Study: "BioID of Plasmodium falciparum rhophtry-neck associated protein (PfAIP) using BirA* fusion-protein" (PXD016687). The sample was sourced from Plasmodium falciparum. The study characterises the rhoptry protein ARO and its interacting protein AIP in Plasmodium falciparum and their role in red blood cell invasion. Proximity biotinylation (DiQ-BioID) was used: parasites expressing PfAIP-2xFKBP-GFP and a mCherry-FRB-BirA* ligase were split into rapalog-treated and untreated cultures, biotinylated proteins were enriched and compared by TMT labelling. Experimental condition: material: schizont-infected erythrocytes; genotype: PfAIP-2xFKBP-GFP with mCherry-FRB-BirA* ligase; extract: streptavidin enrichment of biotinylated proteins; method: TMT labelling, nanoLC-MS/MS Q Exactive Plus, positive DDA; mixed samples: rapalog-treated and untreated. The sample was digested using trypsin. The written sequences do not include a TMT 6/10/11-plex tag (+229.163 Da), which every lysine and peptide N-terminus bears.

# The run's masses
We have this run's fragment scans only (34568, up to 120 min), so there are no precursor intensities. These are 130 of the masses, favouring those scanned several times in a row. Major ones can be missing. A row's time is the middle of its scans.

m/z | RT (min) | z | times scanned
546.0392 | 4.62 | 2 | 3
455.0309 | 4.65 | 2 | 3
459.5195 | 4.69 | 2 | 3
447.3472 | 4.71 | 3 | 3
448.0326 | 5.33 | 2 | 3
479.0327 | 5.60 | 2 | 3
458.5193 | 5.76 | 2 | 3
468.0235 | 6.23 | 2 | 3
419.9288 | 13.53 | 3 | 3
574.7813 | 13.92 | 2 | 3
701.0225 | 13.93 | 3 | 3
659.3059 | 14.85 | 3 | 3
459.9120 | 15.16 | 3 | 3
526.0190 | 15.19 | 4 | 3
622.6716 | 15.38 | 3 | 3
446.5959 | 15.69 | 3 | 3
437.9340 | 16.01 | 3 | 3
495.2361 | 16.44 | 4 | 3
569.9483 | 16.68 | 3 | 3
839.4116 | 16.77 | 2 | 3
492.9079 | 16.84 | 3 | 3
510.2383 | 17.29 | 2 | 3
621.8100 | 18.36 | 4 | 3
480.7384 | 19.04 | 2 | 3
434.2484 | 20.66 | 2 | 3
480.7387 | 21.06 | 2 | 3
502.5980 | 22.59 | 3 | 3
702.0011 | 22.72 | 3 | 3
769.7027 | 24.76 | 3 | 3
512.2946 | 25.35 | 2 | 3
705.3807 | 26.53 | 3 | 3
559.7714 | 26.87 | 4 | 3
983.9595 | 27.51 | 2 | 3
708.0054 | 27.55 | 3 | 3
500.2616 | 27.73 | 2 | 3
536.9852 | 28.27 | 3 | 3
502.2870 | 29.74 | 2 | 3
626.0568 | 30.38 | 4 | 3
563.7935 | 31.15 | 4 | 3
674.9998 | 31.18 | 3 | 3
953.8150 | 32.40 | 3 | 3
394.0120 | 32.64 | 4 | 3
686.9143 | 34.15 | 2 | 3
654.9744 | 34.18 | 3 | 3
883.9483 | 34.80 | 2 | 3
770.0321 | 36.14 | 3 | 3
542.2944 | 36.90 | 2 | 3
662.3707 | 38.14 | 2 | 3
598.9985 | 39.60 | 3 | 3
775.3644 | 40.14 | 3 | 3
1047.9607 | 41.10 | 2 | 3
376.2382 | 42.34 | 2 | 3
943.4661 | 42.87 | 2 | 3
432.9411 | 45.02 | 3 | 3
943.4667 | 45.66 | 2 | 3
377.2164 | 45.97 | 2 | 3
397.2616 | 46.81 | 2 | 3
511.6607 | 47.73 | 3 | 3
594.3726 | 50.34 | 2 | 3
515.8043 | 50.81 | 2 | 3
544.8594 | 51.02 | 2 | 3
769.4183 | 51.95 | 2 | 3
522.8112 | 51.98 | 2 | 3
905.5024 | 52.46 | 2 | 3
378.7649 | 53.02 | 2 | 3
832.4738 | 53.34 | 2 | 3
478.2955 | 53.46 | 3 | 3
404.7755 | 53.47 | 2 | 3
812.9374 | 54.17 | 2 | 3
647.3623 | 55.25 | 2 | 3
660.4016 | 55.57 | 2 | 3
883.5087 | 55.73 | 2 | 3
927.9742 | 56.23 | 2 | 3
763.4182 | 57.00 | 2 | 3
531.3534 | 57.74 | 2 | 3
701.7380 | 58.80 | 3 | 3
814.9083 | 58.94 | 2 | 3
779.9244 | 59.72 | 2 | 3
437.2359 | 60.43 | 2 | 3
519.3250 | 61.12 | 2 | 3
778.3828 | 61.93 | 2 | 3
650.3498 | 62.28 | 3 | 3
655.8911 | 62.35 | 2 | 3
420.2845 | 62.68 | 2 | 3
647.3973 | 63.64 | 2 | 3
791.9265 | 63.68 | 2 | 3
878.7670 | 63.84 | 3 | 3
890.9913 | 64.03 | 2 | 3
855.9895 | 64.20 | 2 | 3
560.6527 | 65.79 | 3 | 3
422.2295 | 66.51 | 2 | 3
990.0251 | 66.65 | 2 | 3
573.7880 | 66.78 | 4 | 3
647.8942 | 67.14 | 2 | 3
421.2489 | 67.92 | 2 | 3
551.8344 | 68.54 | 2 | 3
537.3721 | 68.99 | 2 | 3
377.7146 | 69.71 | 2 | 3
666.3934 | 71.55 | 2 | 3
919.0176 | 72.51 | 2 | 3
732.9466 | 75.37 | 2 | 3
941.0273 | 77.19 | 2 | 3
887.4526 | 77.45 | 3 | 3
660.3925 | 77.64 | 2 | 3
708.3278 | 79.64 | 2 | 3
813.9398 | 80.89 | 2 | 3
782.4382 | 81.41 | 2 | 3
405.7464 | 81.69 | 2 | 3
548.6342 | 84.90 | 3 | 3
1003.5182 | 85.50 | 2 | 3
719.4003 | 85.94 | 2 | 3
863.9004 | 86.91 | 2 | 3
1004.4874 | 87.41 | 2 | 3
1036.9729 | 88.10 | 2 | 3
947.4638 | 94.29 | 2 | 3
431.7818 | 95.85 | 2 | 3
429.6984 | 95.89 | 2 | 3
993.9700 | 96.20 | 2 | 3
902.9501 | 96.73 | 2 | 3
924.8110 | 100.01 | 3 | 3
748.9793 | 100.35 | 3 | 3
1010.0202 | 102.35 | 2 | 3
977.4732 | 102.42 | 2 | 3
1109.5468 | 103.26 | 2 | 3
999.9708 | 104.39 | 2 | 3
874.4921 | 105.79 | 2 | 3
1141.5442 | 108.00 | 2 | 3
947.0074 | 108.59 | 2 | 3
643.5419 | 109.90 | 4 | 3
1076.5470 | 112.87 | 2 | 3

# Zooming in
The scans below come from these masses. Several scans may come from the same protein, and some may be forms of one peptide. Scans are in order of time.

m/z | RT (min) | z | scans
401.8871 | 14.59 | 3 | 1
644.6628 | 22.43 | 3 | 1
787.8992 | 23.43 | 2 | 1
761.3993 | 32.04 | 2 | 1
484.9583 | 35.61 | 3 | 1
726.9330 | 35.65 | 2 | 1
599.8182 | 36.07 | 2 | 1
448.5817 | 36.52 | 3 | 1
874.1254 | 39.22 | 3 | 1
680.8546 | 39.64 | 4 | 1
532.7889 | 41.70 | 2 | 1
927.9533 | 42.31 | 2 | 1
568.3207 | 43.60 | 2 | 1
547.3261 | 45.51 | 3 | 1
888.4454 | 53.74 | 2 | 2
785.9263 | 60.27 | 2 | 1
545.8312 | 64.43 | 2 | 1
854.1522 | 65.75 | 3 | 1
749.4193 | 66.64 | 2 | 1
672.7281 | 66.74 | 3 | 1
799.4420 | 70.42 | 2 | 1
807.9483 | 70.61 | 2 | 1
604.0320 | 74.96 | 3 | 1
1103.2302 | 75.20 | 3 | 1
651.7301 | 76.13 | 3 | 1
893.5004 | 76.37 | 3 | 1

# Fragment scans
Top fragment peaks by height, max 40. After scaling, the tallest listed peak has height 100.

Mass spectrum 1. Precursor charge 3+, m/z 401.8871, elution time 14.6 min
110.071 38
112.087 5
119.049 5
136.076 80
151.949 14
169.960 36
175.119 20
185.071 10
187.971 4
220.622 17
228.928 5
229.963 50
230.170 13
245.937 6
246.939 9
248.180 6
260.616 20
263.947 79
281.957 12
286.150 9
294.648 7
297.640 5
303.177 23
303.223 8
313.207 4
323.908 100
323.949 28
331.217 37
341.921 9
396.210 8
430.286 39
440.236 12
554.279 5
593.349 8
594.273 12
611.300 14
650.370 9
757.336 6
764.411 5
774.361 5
Peak assignments: y1 +R = 175.119, y2 +Q = 303.177, y3 +H = 440.236, y3 2+ = 220.622, y4 +N = 554.279, y5 +G = 611.300, y6 +Y = 774.361, b1 +T = 331.217, b2 +V = 430.286, b3 +Y = 593.349, b4 +G = 650.370, b5 +N = 764.411, y2-NH3 = 286.150, y5-NH3 = 594.273, y5-NH3 2+ = 297.640, y6-NH3 = 757.336, a1 = 303.223, prec-NH3 3+ = 396.210, H immonium = 110.071, R-NH3 immonium = 112.087, Y immonium = 136.076, tag ion = 230.170
Putative peptide: TVYGNHQR
ID confidence: 99%

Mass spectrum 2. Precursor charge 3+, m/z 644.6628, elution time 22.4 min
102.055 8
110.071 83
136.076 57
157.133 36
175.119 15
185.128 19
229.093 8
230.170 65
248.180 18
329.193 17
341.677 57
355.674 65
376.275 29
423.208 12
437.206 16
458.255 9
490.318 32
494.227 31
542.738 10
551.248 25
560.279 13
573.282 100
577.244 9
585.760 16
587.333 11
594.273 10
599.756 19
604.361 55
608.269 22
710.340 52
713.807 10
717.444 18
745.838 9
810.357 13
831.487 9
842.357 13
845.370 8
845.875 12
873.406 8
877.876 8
Peak assignments: y1 +K = 376.275, y2 +N = 490.318, y3 +N = 604.361, y4 +L = 717.444, y5 +N = 831.487, b2 +NN = 458.255, b3 +D = 573.282, b4 +H = 710.340, b4 2+ = 355.674, b5 +Y = 873.406, b5 2+ = 437.206, b6 2+ +N = 494.227, b7 2+ +N = 551.248, b8 2+ +N = 608.269, y3-NH3 = 587.333, b7-NH3 2+ = 542.738, b8-NH3 2+ = 599.756, int NN = 229.093, H immonium = 110.071, Y immonium = 136.076, tag ion = 230.170
Putative peptide: NNDHYNNNLNNK
ID confidence: 99%

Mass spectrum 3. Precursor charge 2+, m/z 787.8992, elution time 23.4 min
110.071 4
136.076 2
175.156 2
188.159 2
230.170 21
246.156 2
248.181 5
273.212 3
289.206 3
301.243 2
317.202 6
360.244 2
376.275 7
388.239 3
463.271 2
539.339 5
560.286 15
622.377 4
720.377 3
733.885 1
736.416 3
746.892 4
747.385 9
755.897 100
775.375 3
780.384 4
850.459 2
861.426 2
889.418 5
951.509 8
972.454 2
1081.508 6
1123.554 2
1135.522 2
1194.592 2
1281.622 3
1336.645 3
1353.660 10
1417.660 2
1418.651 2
Peak assignments: y1 +K = 376.275, y2 +Y = 539.339, b1 +S = 317.202, b2 +A = 388.239, b4 +GD = 560.286, b6 +TN = 775.375, b7 +N = 889.418, y3-CH4SO = 622.377, y4-CH4SO = 736.416, y5-CH4SO = 850.459, y6-CH4SO = 951.509, y8-CH4SO = 1123.554, y9-CH4SO = 1194.592, b8-CH4SO = 972.454, b9-CH4SO = 1135.522, a1 = 289.206, a2 = 360.244, a6 = 747.385, a7 = 861.426, prec-CH4SO 2+ = 755.897, Y immonium = 136.076, tag ion = 230.170
Putative peptide: SAGDTNNM(ox)YK
ID confidence: 99%

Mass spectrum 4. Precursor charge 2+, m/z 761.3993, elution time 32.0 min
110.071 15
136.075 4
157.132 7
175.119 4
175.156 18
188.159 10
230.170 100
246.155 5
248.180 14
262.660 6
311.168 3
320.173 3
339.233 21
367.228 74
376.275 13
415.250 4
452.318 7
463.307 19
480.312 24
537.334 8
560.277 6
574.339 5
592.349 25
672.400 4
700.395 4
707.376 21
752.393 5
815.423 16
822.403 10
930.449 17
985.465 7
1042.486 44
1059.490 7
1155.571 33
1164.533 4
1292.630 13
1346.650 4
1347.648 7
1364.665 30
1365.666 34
Peak assignments: y1 +K = 376.275, y2 +S = 463.307, y3 +E = 592.349, y4 +D = 707.376, y5 +D = 822.403, y6 +Y = 985.465, y7 +G = 1042.486, y8 +I = 1155.571, b1 +H = 367.228, b2 +I = 480.312, b3 +G = 537.334, b4 +Y = 700.395, b5 +D = 815.423, b6 +D = 930.449, b7 +E = 1059.490, y3-H2O = 574.339, a1 = 339.233, a2 = 452.318, a4 = 672.400, prec-H2O 2+ = 752.393, H immonium = 110.071, Y immonium = 136.075, tag ion = 230.170
Putative peptide: HIGYDDESK
ID confidence: 99%

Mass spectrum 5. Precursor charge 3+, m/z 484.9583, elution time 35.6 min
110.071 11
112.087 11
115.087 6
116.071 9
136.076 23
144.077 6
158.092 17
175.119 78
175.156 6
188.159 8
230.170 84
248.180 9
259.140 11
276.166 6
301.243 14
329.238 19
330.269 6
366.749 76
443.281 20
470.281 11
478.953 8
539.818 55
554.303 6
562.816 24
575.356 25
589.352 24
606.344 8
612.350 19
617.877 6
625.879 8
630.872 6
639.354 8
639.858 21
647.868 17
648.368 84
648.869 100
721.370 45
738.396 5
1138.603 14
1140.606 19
Peak assignments: y1 +R = 175.119, y2 +T = 276.166, y4 2+ +KV = 366.749, y7 2+ +NYD = 562.816, b1 +V = 329.238, b2 +N = 443.281, b3 +Y = 606.344, b4 +D = 721.370, b5 2+ +K = 539.818, b6 2+ +V = 589.352, y1-NH3 = 158.092, y2-NH3 = 259.140, y7-NH3 2+ = 554.303, b7-H2O 2+ = 630.872, a1 = 301.243, prec-H2O 3+ = 478.953, R-NH3 immonium = 112.087, Y immonium = 136.076, tag ion = 230.170
Putative peptide: VNYDKVTR
ID confidence: 99%

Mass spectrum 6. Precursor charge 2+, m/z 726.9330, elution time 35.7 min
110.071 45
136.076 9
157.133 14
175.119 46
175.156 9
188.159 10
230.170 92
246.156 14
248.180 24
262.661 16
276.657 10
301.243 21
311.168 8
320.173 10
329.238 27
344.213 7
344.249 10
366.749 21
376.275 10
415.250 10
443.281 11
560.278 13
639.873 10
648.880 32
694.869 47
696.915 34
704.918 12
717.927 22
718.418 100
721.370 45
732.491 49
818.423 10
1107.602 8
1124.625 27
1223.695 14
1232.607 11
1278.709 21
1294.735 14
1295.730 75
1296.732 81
The same neutral mass as scan 5, at another charge and at about the same time. Recurring here: scan 5's b1, b2, b4, y1 and y4 2+.
Peak assignments: y1 +R = 175.119, y4 +KVT = 732.491, y4 2+ = 366.749, y7 +NYD = 1124.625, b1 +V = 329.238, b2 +N = 443.281, b4 +YD = 721.370, b7 2+ +KVT = 639.873, y7-NH3 = 1107.602, a1 = 301.243, prec-H2O 2+ = 717.927, prec-NH3 2+ = 718.418, Y immonium = 136.076, tag ion = 230.170
Putative peptide: VNYDKVTR
ID confidence: 90%

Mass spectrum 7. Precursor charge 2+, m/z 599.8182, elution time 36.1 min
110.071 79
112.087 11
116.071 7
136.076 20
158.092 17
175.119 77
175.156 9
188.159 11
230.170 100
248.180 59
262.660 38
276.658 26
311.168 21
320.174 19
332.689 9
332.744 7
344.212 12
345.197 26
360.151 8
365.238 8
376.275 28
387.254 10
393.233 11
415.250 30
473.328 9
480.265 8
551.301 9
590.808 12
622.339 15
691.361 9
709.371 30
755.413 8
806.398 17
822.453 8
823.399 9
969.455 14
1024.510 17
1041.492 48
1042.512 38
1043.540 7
Peak assignments: y1 +R = 175.119, y8 = 806.398, b1 +Y = 393.233, b2 +S = 480.265, b3 +A = 551.301, b4 +A = 622.339, b5 +S = 709.371, b6 +L = 822.453, b8 +SD = 1024.510, y1-NH3 = 158.092, y3-NH3 = 360.151, b5-H2O = 691.361, a1 = 365.238, prec-H2O 2+ = 590.808, R-NH3 immonium = 112.087, Y immonium = 136.076, tag ion = 230.170
Putative peptide: YSAASLSDR
ID confidence: 99%

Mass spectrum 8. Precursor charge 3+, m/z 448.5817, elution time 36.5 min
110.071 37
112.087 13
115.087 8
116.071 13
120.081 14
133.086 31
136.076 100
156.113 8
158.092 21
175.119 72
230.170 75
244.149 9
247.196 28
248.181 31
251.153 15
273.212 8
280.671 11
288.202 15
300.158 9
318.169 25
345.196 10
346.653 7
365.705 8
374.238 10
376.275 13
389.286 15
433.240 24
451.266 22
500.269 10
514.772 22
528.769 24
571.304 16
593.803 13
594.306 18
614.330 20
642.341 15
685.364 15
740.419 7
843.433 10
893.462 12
Peak assignments: y1 +R = 175.119, y2 +L = 288.202, y3 +Y = 451.266, y4 +Y = 614.330, y5 +A = 685.364, y7 +SA = 843.433, y8 2+ +R = 500.269, b1 +D = 345.196, b2 2+ +R = 251.153, b5 2+ +SAA = 365.705, b6 +Y = 893.462, b7 2+ +Y = 528.769, y1-NH3 = 158.092, b3-NH3 = 571.304, b4-NH3 = 642.341, R-NH3 immonium = 112.087, Y immonium = 136.076, tag ion = 230.170
Putative peptide: DRSAAYYLR
ID confidence: 99%

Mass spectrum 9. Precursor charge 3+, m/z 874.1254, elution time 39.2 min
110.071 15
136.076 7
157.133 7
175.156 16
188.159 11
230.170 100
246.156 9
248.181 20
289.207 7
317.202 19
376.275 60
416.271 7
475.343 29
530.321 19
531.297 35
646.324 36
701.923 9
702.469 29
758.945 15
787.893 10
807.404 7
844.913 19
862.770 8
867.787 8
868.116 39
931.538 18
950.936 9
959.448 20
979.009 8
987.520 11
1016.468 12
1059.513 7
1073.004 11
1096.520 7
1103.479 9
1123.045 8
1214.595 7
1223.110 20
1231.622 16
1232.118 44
Peak assignments: y1 +K = 376.275, y2 +V = 475.343, y4 +NI = 702.469, y6 +ND = 931.538, y8 2+ +KN = 701.923, y9 2+ +N = 758.945, y13 2+ = 987.520, b1 +S = 317.202, b2 +V = 416.271, b3 +D = 531.297, b4 +D = 646.324, b8 = 1103.479, b10 2+ +NK = 787.893, b11 2+ +N = 844.913, b13 2+ +ND = 959.448, b14 2+ +N = 1016.468, b15 2+ +I = 1073.004, y13-NH3 2+ = 979.009, b13-NH3 2+ = 950.936, a1 = 289.207, prec-H2O 3+ = 867.787, prec-NH3 3+ = 868.116, tag ion = 230.170
Putative peptide: SVDDN(deam)NNNNKNNDNIVK with an M+1 precursor
ID confidence: 90%

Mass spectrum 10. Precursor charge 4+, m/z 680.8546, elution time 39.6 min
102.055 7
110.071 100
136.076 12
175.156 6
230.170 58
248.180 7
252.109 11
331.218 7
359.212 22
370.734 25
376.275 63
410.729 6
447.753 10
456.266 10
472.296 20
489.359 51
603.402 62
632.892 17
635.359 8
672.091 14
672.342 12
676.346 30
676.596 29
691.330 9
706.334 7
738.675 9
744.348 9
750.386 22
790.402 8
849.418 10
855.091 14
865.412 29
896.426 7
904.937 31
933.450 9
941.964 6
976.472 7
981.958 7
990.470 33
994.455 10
Peak assignments: y1 +K = 376.275, y2 +I = 489.359, y3 +N = 603.402, y4 2+ +H = 370.734, y6 2+ +GN = 456.266, b1 +E = 359.212, b2 +I = 472.296, b3 +Y = 635.359, b4 +D = 750.386, b5 +D = 865.412, b6 +E = 994.455, b9 2+ +NNK = 790.402, b11 2+ +ND = 904.937, b12 2+ +G = 933.450, b13 2+ +N = 990.470, b14 3+ +H = 706.334, b15 3+ +N = 744.348, y6-NH3 2+ = 447.753, b11-NH3 2+ = 896.426, b13-NH3 2+ = 981.958, a1 = 331.218, prec-NH3 4+ = 676.346, int NH = 252.109, E immonium = 102.055, H immonium = 110.071, Y immonium = 136.076, tag ion = 230.170, prec-NH3 4+ isotope = 676.596
Putative peptide: EIYDDENNKNDGNHNIK with an M+1 precursor
ID confidence: 99%

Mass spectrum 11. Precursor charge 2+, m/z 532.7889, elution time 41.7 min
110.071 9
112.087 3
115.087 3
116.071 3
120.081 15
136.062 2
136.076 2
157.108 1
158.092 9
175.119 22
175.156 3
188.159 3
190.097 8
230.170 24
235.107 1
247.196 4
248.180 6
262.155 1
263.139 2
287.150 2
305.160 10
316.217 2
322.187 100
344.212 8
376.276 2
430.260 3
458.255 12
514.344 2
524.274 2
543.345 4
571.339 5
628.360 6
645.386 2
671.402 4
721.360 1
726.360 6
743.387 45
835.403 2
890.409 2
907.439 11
Peak assignments: y1 +R = 175.119, y2 +F = 322.187, y6 = 721.360, b1 +N = 344.212, b2 +N = 458.255, b3 +L = 571.339, b4 +G = 628.360, b5 +D = 743.387, y1-H2O = 157.108, y1-NH3 = 158.092, y2-NH3 = 305.160, b5-NH3 = 726.360, a1 = 316.217, a2 = 430.260, a3 = 543.345, prec-NH3 2+ = 524.274, R-NH3 immonium = 112.087, F immonium = 120.081, tag ion = 230.170
Putative peptide: NNLGDFR
ID confidence: 98%

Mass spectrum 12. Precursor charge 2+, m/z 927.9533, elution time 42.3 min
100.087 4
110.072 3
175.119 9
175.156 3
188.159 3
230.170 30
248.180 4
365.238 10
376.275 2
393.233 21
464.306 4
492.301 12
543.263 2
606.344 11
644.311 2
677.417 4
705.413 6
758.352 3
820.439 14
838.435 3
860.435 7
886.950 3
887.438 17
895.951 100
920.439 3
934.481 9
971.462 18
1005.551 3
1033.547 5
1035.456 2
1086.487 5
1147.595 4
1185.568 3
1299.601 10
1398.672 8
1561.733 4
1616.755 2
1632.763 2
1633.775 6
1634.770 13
Peak assignments: y1 +R = 175.119, y9 = 1035.456, b1 +Y = 393.233, b2 +V = 492.301, b3 +N = 606.344, b4 +V = 705.413, b5 +D = 820.439, b6 +N = 934.481, b7 +V = 1033.547, b8 +N = 1147.595, y5-CH4SO = 543.263, y6-CH4SO = 644.311, y7-CH4SO = 758.352, y9-CH4SO = 971.462, y10-CH4SO = 1086.487, y12-CH4SO = 1299.601, y13-CH4SO = 1398.672, a1 = 365.238, a2 = 464.306, a4 = 677.417, a7 = 1005.551, prec-CH4SO 2+ = 895.951, tag ion = 230.170
Putative peptide: YVNVDNVNTGNNM(ox)R
ID confidence: 99%

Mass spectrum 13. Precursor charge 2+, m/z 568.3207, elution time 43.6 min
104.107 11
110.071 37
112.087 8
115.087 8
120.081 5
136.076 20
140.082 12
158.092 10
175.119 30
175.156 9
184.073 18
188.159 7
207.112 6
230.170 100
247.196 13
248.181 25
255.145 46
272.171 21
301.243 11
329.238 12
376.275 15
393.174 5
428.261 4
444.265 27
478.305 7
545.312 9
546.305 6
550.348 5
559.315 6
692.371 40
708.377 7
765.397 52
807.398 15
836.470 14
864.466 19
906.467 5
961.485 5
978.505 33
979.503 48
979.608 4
Peak assignments: y1 +R = 175.119, y2 +P = 272.171, y4 +GV = 428.261, y6 +TY = 692.371, y7 +D = 807.398, b1 +V = 329.238, b2 +D = 444.265, b3 +T = 545.312, b4 +Y = 708.377, b5 +G = 765.397, b6 +V = 864.466, y1-NH3 = 158.092, y2-NH3 = 255.145, a1 = 301.243, a6 = 836.470, prec-H2O 2+ = 559.315, R-NH3 immonium = 112.087, Y immonium = 136.076, tag ion = 230.170
Putative peptide: VDTYGVPR
ID confidence: 99%

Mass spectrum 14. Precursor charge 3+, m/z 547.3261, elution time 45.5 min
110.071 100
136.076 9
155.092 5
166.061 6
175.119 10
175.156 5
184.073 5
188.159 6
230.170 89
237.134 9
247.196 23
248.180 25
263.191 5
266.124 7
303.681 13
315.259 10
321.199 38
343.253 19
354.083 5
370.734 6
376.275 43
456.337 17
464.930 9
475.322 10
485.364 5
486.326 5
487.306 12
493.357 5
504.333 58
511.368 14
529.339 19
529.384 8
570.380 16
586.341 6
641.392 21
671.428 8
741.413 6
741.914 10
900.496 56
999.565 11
Peak assignments: y1 +K = 376.275, y2 +Q = 504.333, y3 +H = 641.392, y3 2+ = 321.199, y4 2+ +V = 370.734, b1 +I = 343.253, b2 +L = 456.337, b3 +N = 570.380, b4 +T = 671.428, b6 +ND = 900.496, b7 +V = 999.565, y2-H2O = 486.326, y2-NH3 = 487.306, a1 = 315.259, int VH = 237.134, int HQ = 266.124, H immonium = 110.071, tag ion = 230.170
Putative peptide: ILNTNDVHQK
ID confidence: 99%

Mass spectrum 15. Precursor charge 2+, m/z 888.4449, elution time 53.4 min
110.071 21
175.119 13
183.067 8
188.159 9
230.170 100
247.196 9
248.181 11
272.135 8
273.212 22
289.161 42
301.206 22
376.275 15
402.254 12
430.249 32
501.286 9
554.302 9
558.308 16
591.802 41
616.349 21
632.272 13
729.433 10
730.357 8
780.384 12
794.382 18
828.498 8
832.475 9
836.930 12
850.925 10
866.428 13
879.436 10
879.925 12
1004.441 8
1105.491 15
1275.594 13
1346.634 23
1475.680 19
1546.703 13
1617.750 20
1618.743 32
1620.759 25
Peak assignments: y1 +R = 175.119, y2 +N = 289.161, y5 +NNN(deam) = 632.272, b4 = 616.349, b5 +I = 729.433, b6 +V = 828.498, y2-NH3 = 272.135, prec-H2O 2+ = 879.436, prec-NH3 2+ = 879.925, tag ion = 230.170
Putative peptide: GITDIVNSN(deam)NNN(deam)NR
ID confidence: 65%
Lower-ranked matches: GITDIVN(deam)SNNNN(deam)NR (10%)

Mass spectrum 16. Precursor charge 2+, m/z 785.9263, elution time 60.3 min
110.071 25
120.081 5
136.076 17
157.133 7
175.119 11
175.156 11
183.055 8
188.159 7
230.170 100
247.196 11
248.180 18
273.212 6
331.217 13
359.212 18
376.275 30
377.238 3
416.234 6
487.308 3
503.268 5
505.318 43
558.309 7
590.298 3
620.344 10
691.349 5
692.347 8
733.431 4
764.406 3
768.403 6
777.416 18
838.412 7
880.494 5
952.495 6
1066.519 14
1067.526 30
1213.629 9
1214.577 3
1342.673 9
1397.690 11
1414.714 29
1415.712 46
Peak assignments: y1 +K = 376.275, y2 +E = 505.318, y3 +D = 620.344, y4 +L = 733.431, y5 +F = 880.494, b1 +E = 359.212, b2 +G = 416.234, b3 +S = 503.268, b4 +S = 590.298, b5 +T = 691.349, b6 +F = 838.412, b8 +LD = 1066.519, y2-H2O = 487.308, a1 = 331.217, prec-NH3 2+ = 777.416, F immonium = 120.081, tag ion = 230.170
Putative peptide: EGSSTFLDEK
ID confidence: 99%

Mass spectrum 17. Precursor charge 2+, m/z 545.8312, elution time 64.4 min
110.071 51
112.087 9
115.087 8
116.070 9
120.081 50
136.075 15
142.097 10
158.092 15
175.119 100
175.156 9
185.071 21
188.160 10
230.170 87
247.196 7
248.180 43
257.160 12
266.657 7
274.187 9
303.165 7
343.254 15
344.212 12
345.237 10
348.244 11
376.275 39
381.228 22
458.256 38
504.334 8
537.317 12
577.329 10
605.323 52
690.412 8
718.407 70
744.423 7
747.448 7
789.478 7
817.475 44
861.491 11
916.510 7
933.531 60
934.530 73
Peak assignments: y1 +R = 175.119, y2 +V = 274.187, y6 = 747.448, b1 +N = 344.212, b2 +N = 458.256, b3 +F = 605.323, b4 +L = 718.407, b5 +V = 817.475, y1-NH3 = 158.092, y2-NH3 = 257.160, a3 = 577.329, a4 = 690.412, a5 = 789.478, prec-NH3 2+ = 537.317, R-NH3 immonium = 112.087, F immonium = 120.081, tag ion = 230.170
Putative peptide: NNFLVVR
ID confidence: 99%

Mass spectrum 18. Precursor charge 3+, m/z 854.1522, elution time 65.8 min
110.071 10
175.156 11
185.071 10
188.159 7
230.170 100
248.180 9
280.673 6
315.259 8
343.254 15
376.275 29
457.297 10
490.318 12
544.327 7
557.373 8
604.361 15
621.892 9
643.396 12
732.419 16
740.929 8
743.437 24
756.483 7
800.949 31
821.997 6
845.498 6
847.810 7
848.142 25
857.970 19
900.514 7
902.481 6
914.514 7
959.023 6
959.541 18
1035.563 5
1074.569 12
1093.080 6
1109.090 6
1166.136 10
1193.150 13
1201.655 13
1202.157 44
Peak assignments: y1 +K = 376.275, y2 +N = 490.318, y3 +N = 604.361, y4 +Q = 732.419, y5 +I = 845.498, y6 +N = 959.541, y7 +D = 1074.569, y11 2+ = 902.481, y12 2+ +I = 959.023, y15 2+ +NSV = 1109.090, b1 +L = 343.254, b2 +N = 457.297, b3 +S = 544.327, b4 +V = 643.396, b5 +I = 756.483, b6 2+ +K = 557.373, b7 2+ +E = 621.892, b9 2+ +QD = 743.437, b10 2+ +D = 800.949, b11 2+ +N = 857.970, b12 2+ +I = 914.514, b14 2+ +QN = 1035.563, a1 = 315.259, prec-H2O 3+ = 847.810, prec-NH3 3+ = 848.142, tag ion = 230.170
Putative peptide: LNSVIKEQDDNIQNNK with an M+1 precursor
ID confidence: 99%

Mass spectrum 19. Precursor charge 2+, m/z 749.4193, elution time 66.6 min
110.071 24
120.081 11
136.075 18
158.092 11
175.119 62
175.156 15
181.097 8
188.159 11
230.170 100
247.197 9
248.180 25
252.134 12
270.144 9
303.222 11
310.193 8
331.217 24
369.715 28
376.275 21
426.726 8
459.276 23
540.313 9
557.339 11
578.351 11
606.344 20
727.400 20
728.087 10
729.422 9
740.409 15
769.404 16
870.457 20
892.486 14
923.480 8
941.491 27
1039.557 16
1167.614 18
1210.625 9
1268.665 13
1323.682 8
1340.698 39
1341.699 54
Peak assignments: y1 +R = 175.119, y5 = 557.339, y7 +TA = 729.422, y8 +Y = 892.486, y9 +F = 1039.557, y10 +Q = 1167.614, b1 +T = 331.217, b2 +Q = 459.276, b3 +F = 606.344, b4 +Y = 769.404, b5 +T = 870.457, b6 +A = 941.491, b9 +PTA = 1210.625, y1-NH3 = 158.092, y5-NH3 = 540.313, b6-H2O = 923.480, a1 = 303.222, a3 = 578.351, prec-H2O 2+ = 740.409, int TAP-H2O = 252.134, int TAP = 270.144, F immonium = 120.081, Y immonium = 136.075, tag ion = 230.170
Putative peptide: TQFYTAPTALR
ID confidence: 99%

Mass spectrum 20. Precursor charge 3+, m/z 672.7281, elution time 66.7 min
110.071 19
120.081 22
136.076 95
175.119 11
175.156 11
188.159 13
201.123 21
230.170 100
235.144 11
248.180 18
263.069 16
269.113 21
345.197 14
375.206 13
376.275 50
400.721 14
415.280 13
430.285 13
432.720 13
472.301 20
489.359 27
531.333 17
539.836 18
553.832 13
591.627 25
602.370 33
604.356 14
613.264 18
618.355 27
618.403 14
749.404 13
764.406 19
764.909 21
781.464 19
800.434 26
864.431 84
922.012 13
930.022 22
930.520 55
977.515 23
Peak assignments: y1 +K = 376.275, y2 +I = 489.359, y3 +E = 618.403, y4 +Y = 781.464, b3 2+ +LKE = 415.280, b4 2+ +N = 472.301, b5 2+ +Y = 553.832, b6 2+ +E = 618.355, b8 2+ +YE = 764.406, Y immonium = 136.076, tag ion = 230.170, b8 2+ isotope = 764.909
Putative peptide: LKENYEYEIK
ID confidence: 98%

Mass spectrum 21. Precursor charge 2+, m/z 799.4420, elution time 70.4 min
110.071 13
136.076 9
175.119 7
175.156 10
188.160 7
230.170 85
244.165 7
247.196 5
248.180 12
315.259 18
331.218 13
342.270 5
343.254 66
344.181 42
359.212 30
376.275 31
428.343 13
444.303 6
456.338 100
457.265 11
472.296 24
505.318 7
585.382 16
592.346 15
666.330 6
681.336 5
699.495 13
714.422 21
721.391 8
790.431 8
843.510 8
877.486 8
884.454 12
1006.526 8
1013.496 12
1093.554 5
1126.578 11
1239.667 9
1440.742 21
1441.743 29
Peak assignments: y1 +K = 376.275, y2 +E = 505.318, y3 +S = 592.346, y4 +E = 721.391, y5 +Y = 884.454, y6 +E = 1013.496, y7 +L = 1126.578, y8 +L = 1239.667, b1 +E = 359.212, b2 +L = 472.296, b3 +L = 585.382, b4 +E = 714.422, b5 +Y = 877.486, b6 +E = 1006.526, b7 +S = 1093.554, a1 = 331.218, a2 = 444.303, prec-H2O 2+ = 790.431, Y immonium = 136.076, tag ion = 230.170
Putative peptide: ELLEYESEK
ID confidence: 99%

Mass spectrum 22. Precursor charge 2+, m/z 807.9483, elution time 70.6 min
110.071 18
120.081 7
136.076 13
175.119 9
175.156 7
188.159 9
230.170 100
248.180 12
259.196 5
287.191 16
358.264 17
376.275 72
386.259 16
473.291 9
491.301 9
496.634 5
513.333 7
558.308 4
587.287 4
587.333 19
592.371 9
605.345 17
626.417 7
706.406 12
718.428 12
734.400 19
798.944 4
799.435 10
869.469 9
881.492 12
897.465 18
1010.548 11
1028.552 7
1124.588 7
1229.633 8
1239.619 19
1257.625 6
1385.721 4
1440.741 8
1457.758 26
Peak assignments: y1 +K = 376.275, y2 +D = 491.301, y3 +N = 605.345, y4 +I = 718.428, y5 +Y = 881.492, y6 +F = 1028.552, y8 +SN = 1229.633, b1 +G = 287.191, b2 +V = 386.259, b3 +S = 473.291, b4 +N = 587.333, b5 +F = 734.400, b6 +Y = 897.465, b7 +I = 1010.548, b8 +N = 1124.588, b9 +D = 1239.619, a1 = 259.196, a2 = 358.264, a5 = 706.406, a6 = 869.469, prec-H2O 2+ = 798.944, prec-NH3 2+ = 799.435, F immonium = 120.081, Y immonium = 136.076, tag ion = 230.170
Putative peptide: GVSNFYINDK
ID confidence: 99%

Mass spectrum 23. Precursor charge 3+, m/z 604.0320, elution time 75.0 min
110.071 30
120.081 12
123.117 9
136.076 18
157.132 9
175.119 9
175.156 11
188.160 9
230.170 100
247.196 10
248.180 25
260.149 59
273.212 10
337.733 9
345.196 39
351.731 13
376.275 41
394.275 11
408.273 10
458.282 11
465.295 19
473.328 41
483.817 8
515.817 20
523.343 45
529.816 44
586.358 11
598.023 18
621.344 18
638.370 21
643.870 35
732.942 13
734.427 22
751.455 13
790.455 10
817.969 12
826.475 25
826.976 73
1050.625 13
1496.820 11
Peak assignments: y1 +K = 376.275, y2 +F = 523.343, y3 +D = 638.370, y4 +I = 751.455, y8 2+ = 732.942, b1 +D = 345.196, b2 2+ +K = 351.731, b3 2+ +L = 408.273, b4 2+ +N = 465.295, b5 2+ +E = 529.816, b6 2+ +I = 586.358, b7 2+ +D = 643.870, y3-NH3 = 621.344, y4-NH3 = 734.427, prec-NH3 3+ = 598.023, F immonium = 120.081, tag ion = 230.170
Putative peptide: DKLNEIDFK with an M+1 precursor
ID confidence: 99%

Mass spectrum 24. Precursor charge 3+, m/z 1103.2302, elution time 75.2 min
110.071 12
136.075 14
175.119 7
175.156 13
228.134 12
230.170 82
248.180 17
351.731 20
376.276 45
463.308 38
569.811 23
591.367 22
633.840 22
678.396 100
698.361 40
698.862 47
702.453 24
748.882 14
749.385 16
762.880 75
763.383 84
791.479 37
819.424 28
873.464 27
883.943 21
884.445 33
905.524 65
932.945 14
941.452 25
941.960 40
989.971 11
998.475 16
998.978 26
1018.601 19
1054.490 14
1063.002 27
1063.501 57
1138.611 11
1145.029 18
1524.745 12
Peak assignments: y1 +K = 376.276, y2 +S = 463.308, y3 +Q = 591.367, y4 +S = 678.396, y5 +I = 791.479, y6 +N = 905.524, y7 +I = 1018.601, b2 +KD = 702.453, b2 2+ = 351.731, b6 = 1138.611, b6 2+ = 569.811, b7 2+ +Q = 633.840, b8 2+ +E = 698.361, b9 +E = 1524.745, b9 2+ = 762.880, b10 2+ +I = 819.424, b11 2+ +E = 883.943, b12 2+ +D = 941.452, b13 2+ +N = 998.475, b14 2+ +E = 1063.002, b12-NH3 2+ = 932.945, b13-NH3 2+ = 989.971, b14-NH3 2+ = 1054.490, int IN = 228.134, Y immonium = 136.075, tag ion = 230.170, b8 2+ isotope = 698.862, b9 2+ isotope = 763.383, b11 2+ isotope = 884.445, b12 2+ isotope = 941.960, b13 2+ isotope = 998.978, b14 2+ isotope = 1063.501
Putative peptide: KDGSYEQEEIEDNEYINISQSK with an M+2 precursor
ID confidence: 90%
Lower-ranked matches: KDGSYEQEEIEDN(deam)EYINISQSK with an M+1 precursor (10%)

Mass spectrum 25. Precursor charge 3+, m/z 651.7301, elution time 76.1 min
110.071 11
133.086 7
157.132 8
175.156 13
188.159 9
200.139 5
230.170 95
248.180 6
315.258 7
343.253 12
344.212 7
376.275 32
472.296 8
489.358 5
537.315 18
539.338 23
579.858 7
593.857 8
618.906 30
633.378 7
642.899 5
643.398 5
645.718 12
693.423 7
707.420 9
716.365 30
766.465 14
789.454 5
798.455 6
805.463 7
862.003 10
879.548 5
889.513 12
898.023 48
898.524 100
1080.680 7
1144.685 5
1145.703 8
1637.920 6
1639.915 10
Peak assignments: y1 +K = 376.275, y2 +Y = 539.338, y4 +NI = 766.465, y5 +I = 879.548, y6 2+ +K = 618.906, y9 2+ +EED = 805.463, b1 +L = 343.253, b2 +E = 472.296, b4 +ED = 716.365, b5 2+ +K = 537.315, b6 2+ +I = 593.857, b8 2+ +NI = 707.420, a1 = 315.258, prec-NH3 3+ = 645.718, tag ion = 230.170
Putative peptide: LEEDKINIYK with an M+1 precursor
ID confidence: 99%

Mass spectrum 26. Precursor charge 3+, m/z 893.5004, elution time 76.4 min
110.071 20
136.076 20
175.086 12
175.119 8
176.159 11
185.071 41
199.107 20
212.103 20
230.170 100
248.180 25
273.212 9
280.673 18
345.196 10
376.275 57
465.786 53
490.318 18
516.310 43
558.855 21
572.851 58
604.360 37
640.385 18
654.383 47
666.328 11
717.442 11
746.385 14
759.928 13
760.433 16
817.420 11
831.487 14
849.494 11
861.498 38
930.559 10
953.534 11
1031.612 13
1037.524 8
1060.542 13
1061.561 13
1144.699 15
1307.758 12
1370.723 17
Peak assignments: y1 +K = 376.275, y2 +N = 490.318, y3 +N = 604.360, y4 +I = 717.442, y5 +N = 831.487, y10 = 1370.723, b1 +D = 345.196, b4 +KLD = 930.559, b4 2+ = 465.786, b5 +T = 1031.612, b5 2+ = 516.310, b6 +I = 1144.699, b6 2+ = 572.851, b7 +Y = 1307.758, b7 2+ = 654.383, b9 2+ +PN = 759.928, int PN = 212.103, Y immonium = 136.076, tag ion = 230.170, b9 2+ isotope = 760.433
Putative peptide: DKLDTIYPNVNDNINNK with an M+1 precursor
ID confidence: 99%

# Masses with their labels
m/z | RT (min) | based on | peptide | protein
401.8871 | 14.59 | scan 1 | TVYGNHQR | acetate--CoA ligase (C6KTB4)
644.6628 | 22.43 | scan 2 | NNDHYNNNLNNK | acetate--CoA ligase (C6KTB4)
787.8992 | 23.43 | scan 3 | SAGDTNNM(ox)YK | V-type proton ATPase subunit a, putative (Q8IAQ8)
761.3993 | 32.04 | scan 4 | HIGYDDESK | MAT
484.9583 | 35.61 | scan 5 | VNYDKVTR | MAT
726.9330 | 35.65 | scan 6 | VNYDKVTR | MAT
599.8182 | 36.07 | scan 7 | YSAASLSDR | acetate--CoA ligase (C6KTB4)
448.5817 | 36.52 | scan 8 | DRSAAYYLR | MAT
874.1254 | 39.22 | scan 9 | SVDDN(deam)NNNNKNNDNIVK with an M+1 precursor | NOT family protein, putative (Q8ILS4)
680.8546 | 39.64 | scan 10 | EIYDDENNKNDGNHNIK with an M+1 precursor | acetate--CoA ligase (C6KTB4)
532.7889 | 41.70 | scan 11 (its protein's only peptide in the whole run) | NNLGDFR | pkci1 (rests on one peptide)
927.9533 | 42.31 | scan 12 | YVNVDNVNTGNNM(ox)R | NOT family protein, putative (Q8ILS4)
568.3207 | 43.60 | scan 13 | VDTYGVPR | V-type proton ATPase subunit a, putative (Q8IAQ8)
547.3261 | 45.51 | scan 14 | ILNTNDVHQK | NOT family protein, putative (Q8ILS4)
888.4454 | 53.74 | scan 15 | GITDIVNSN(deam)NNN(deam)NR (uncertain) | acetate--CoA ligase (C6KTB4), if the peptide is right
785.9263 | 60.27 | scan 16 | EGSSTFLDEK | NOT family protein, putative (Q8ILS4)
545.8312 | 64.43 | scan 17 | NNFLVVR | Structural maintenance of chromosomes protein 1, putative (Q8II57)
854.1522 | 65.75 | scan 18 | LNSVIKEQDDNIQNNK with an M+1 precursor | Structural maintenance of chromosomes protein 1, putative (Q8II57)
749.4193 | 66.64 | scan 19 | TQFYTAPTALR | acetate--CoA ligase (C6KTB4)
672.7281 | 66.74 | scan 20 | LKENYEYEIK | Structural maintenance of chromosomes protein 1, putative (Q8II57)
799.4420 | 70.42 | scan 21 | ELLEYESEK | Structural maintenance of chromosomes protein 1, putative (Q8II57)
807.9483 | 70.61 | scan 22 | GVSNFYINDK | Structural maintenance of chromosomes protein 1, putative (Q8II57)
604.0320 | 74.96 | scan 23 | DKLNEIDFK with an M+1 precursor | NOT family protein, putative (Q8ILS4)
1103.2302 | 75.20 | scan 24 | KDGSYEQEEIEDNEYINISQSK with an M+2 precursor | Structural maintenance of chromosomes protein 1, putative (Q8II57)
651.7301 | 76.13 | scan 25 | LEEDKINIYK with an M+1 precursor | Structural maintenance of chromosomes protein 1, putative (Q8II57)
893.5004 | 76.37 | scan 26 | DKLDTIYPNVNDNINNK with an M+1 precursor | NOT family protein, putative (Q8ILS4)

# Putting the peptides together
- Scans 1, 2, 7, 10 and 19: 5 peptides of acetate--CoA ligase (PF3D7_0627800, C6KTB4). These scans cover residues 38-54, 200-208, 348-359, 644-654 and 770-777 of its 997 residues. Scan 15 may belong here too.
- Scans 3 and 13: 2 peptides of V-type proton ATPase subunit a, putative (PF3D7_0806800, Q8IAQ8). These scans cover residues 256-265 and 463-470 of its 1053 residues.
- Scans 4, 5, 6 and 8: 3 peptides of S-adenosylmethionine synthase (MAT, Q9GN14). These scans cover residues 70-77, 82-90 and 287-295 of its 402 residues.
- Scans 9, 12, 14, 16, 23 and 26: 6 peptides of NOT family protein, putative (PF3D7_1417200, Q8ILS4). These scans cover residues 1218-1227, 1242-1258, 1817-1826, 1956-1964, 2595-2608 and 3518-3534 of its 4466 residues.
- Scans 17, 18, 20, 21, 22, 24 and 25: 7 peptides of Structural maintenance of chromosomes protein 1, putative (PF3D7_1130700, Q8II57). These scans cover residues 186-207, 391-400, 502-511, 823-831, 844-859, 942-948 and 1375-1384 of its 1818 residues.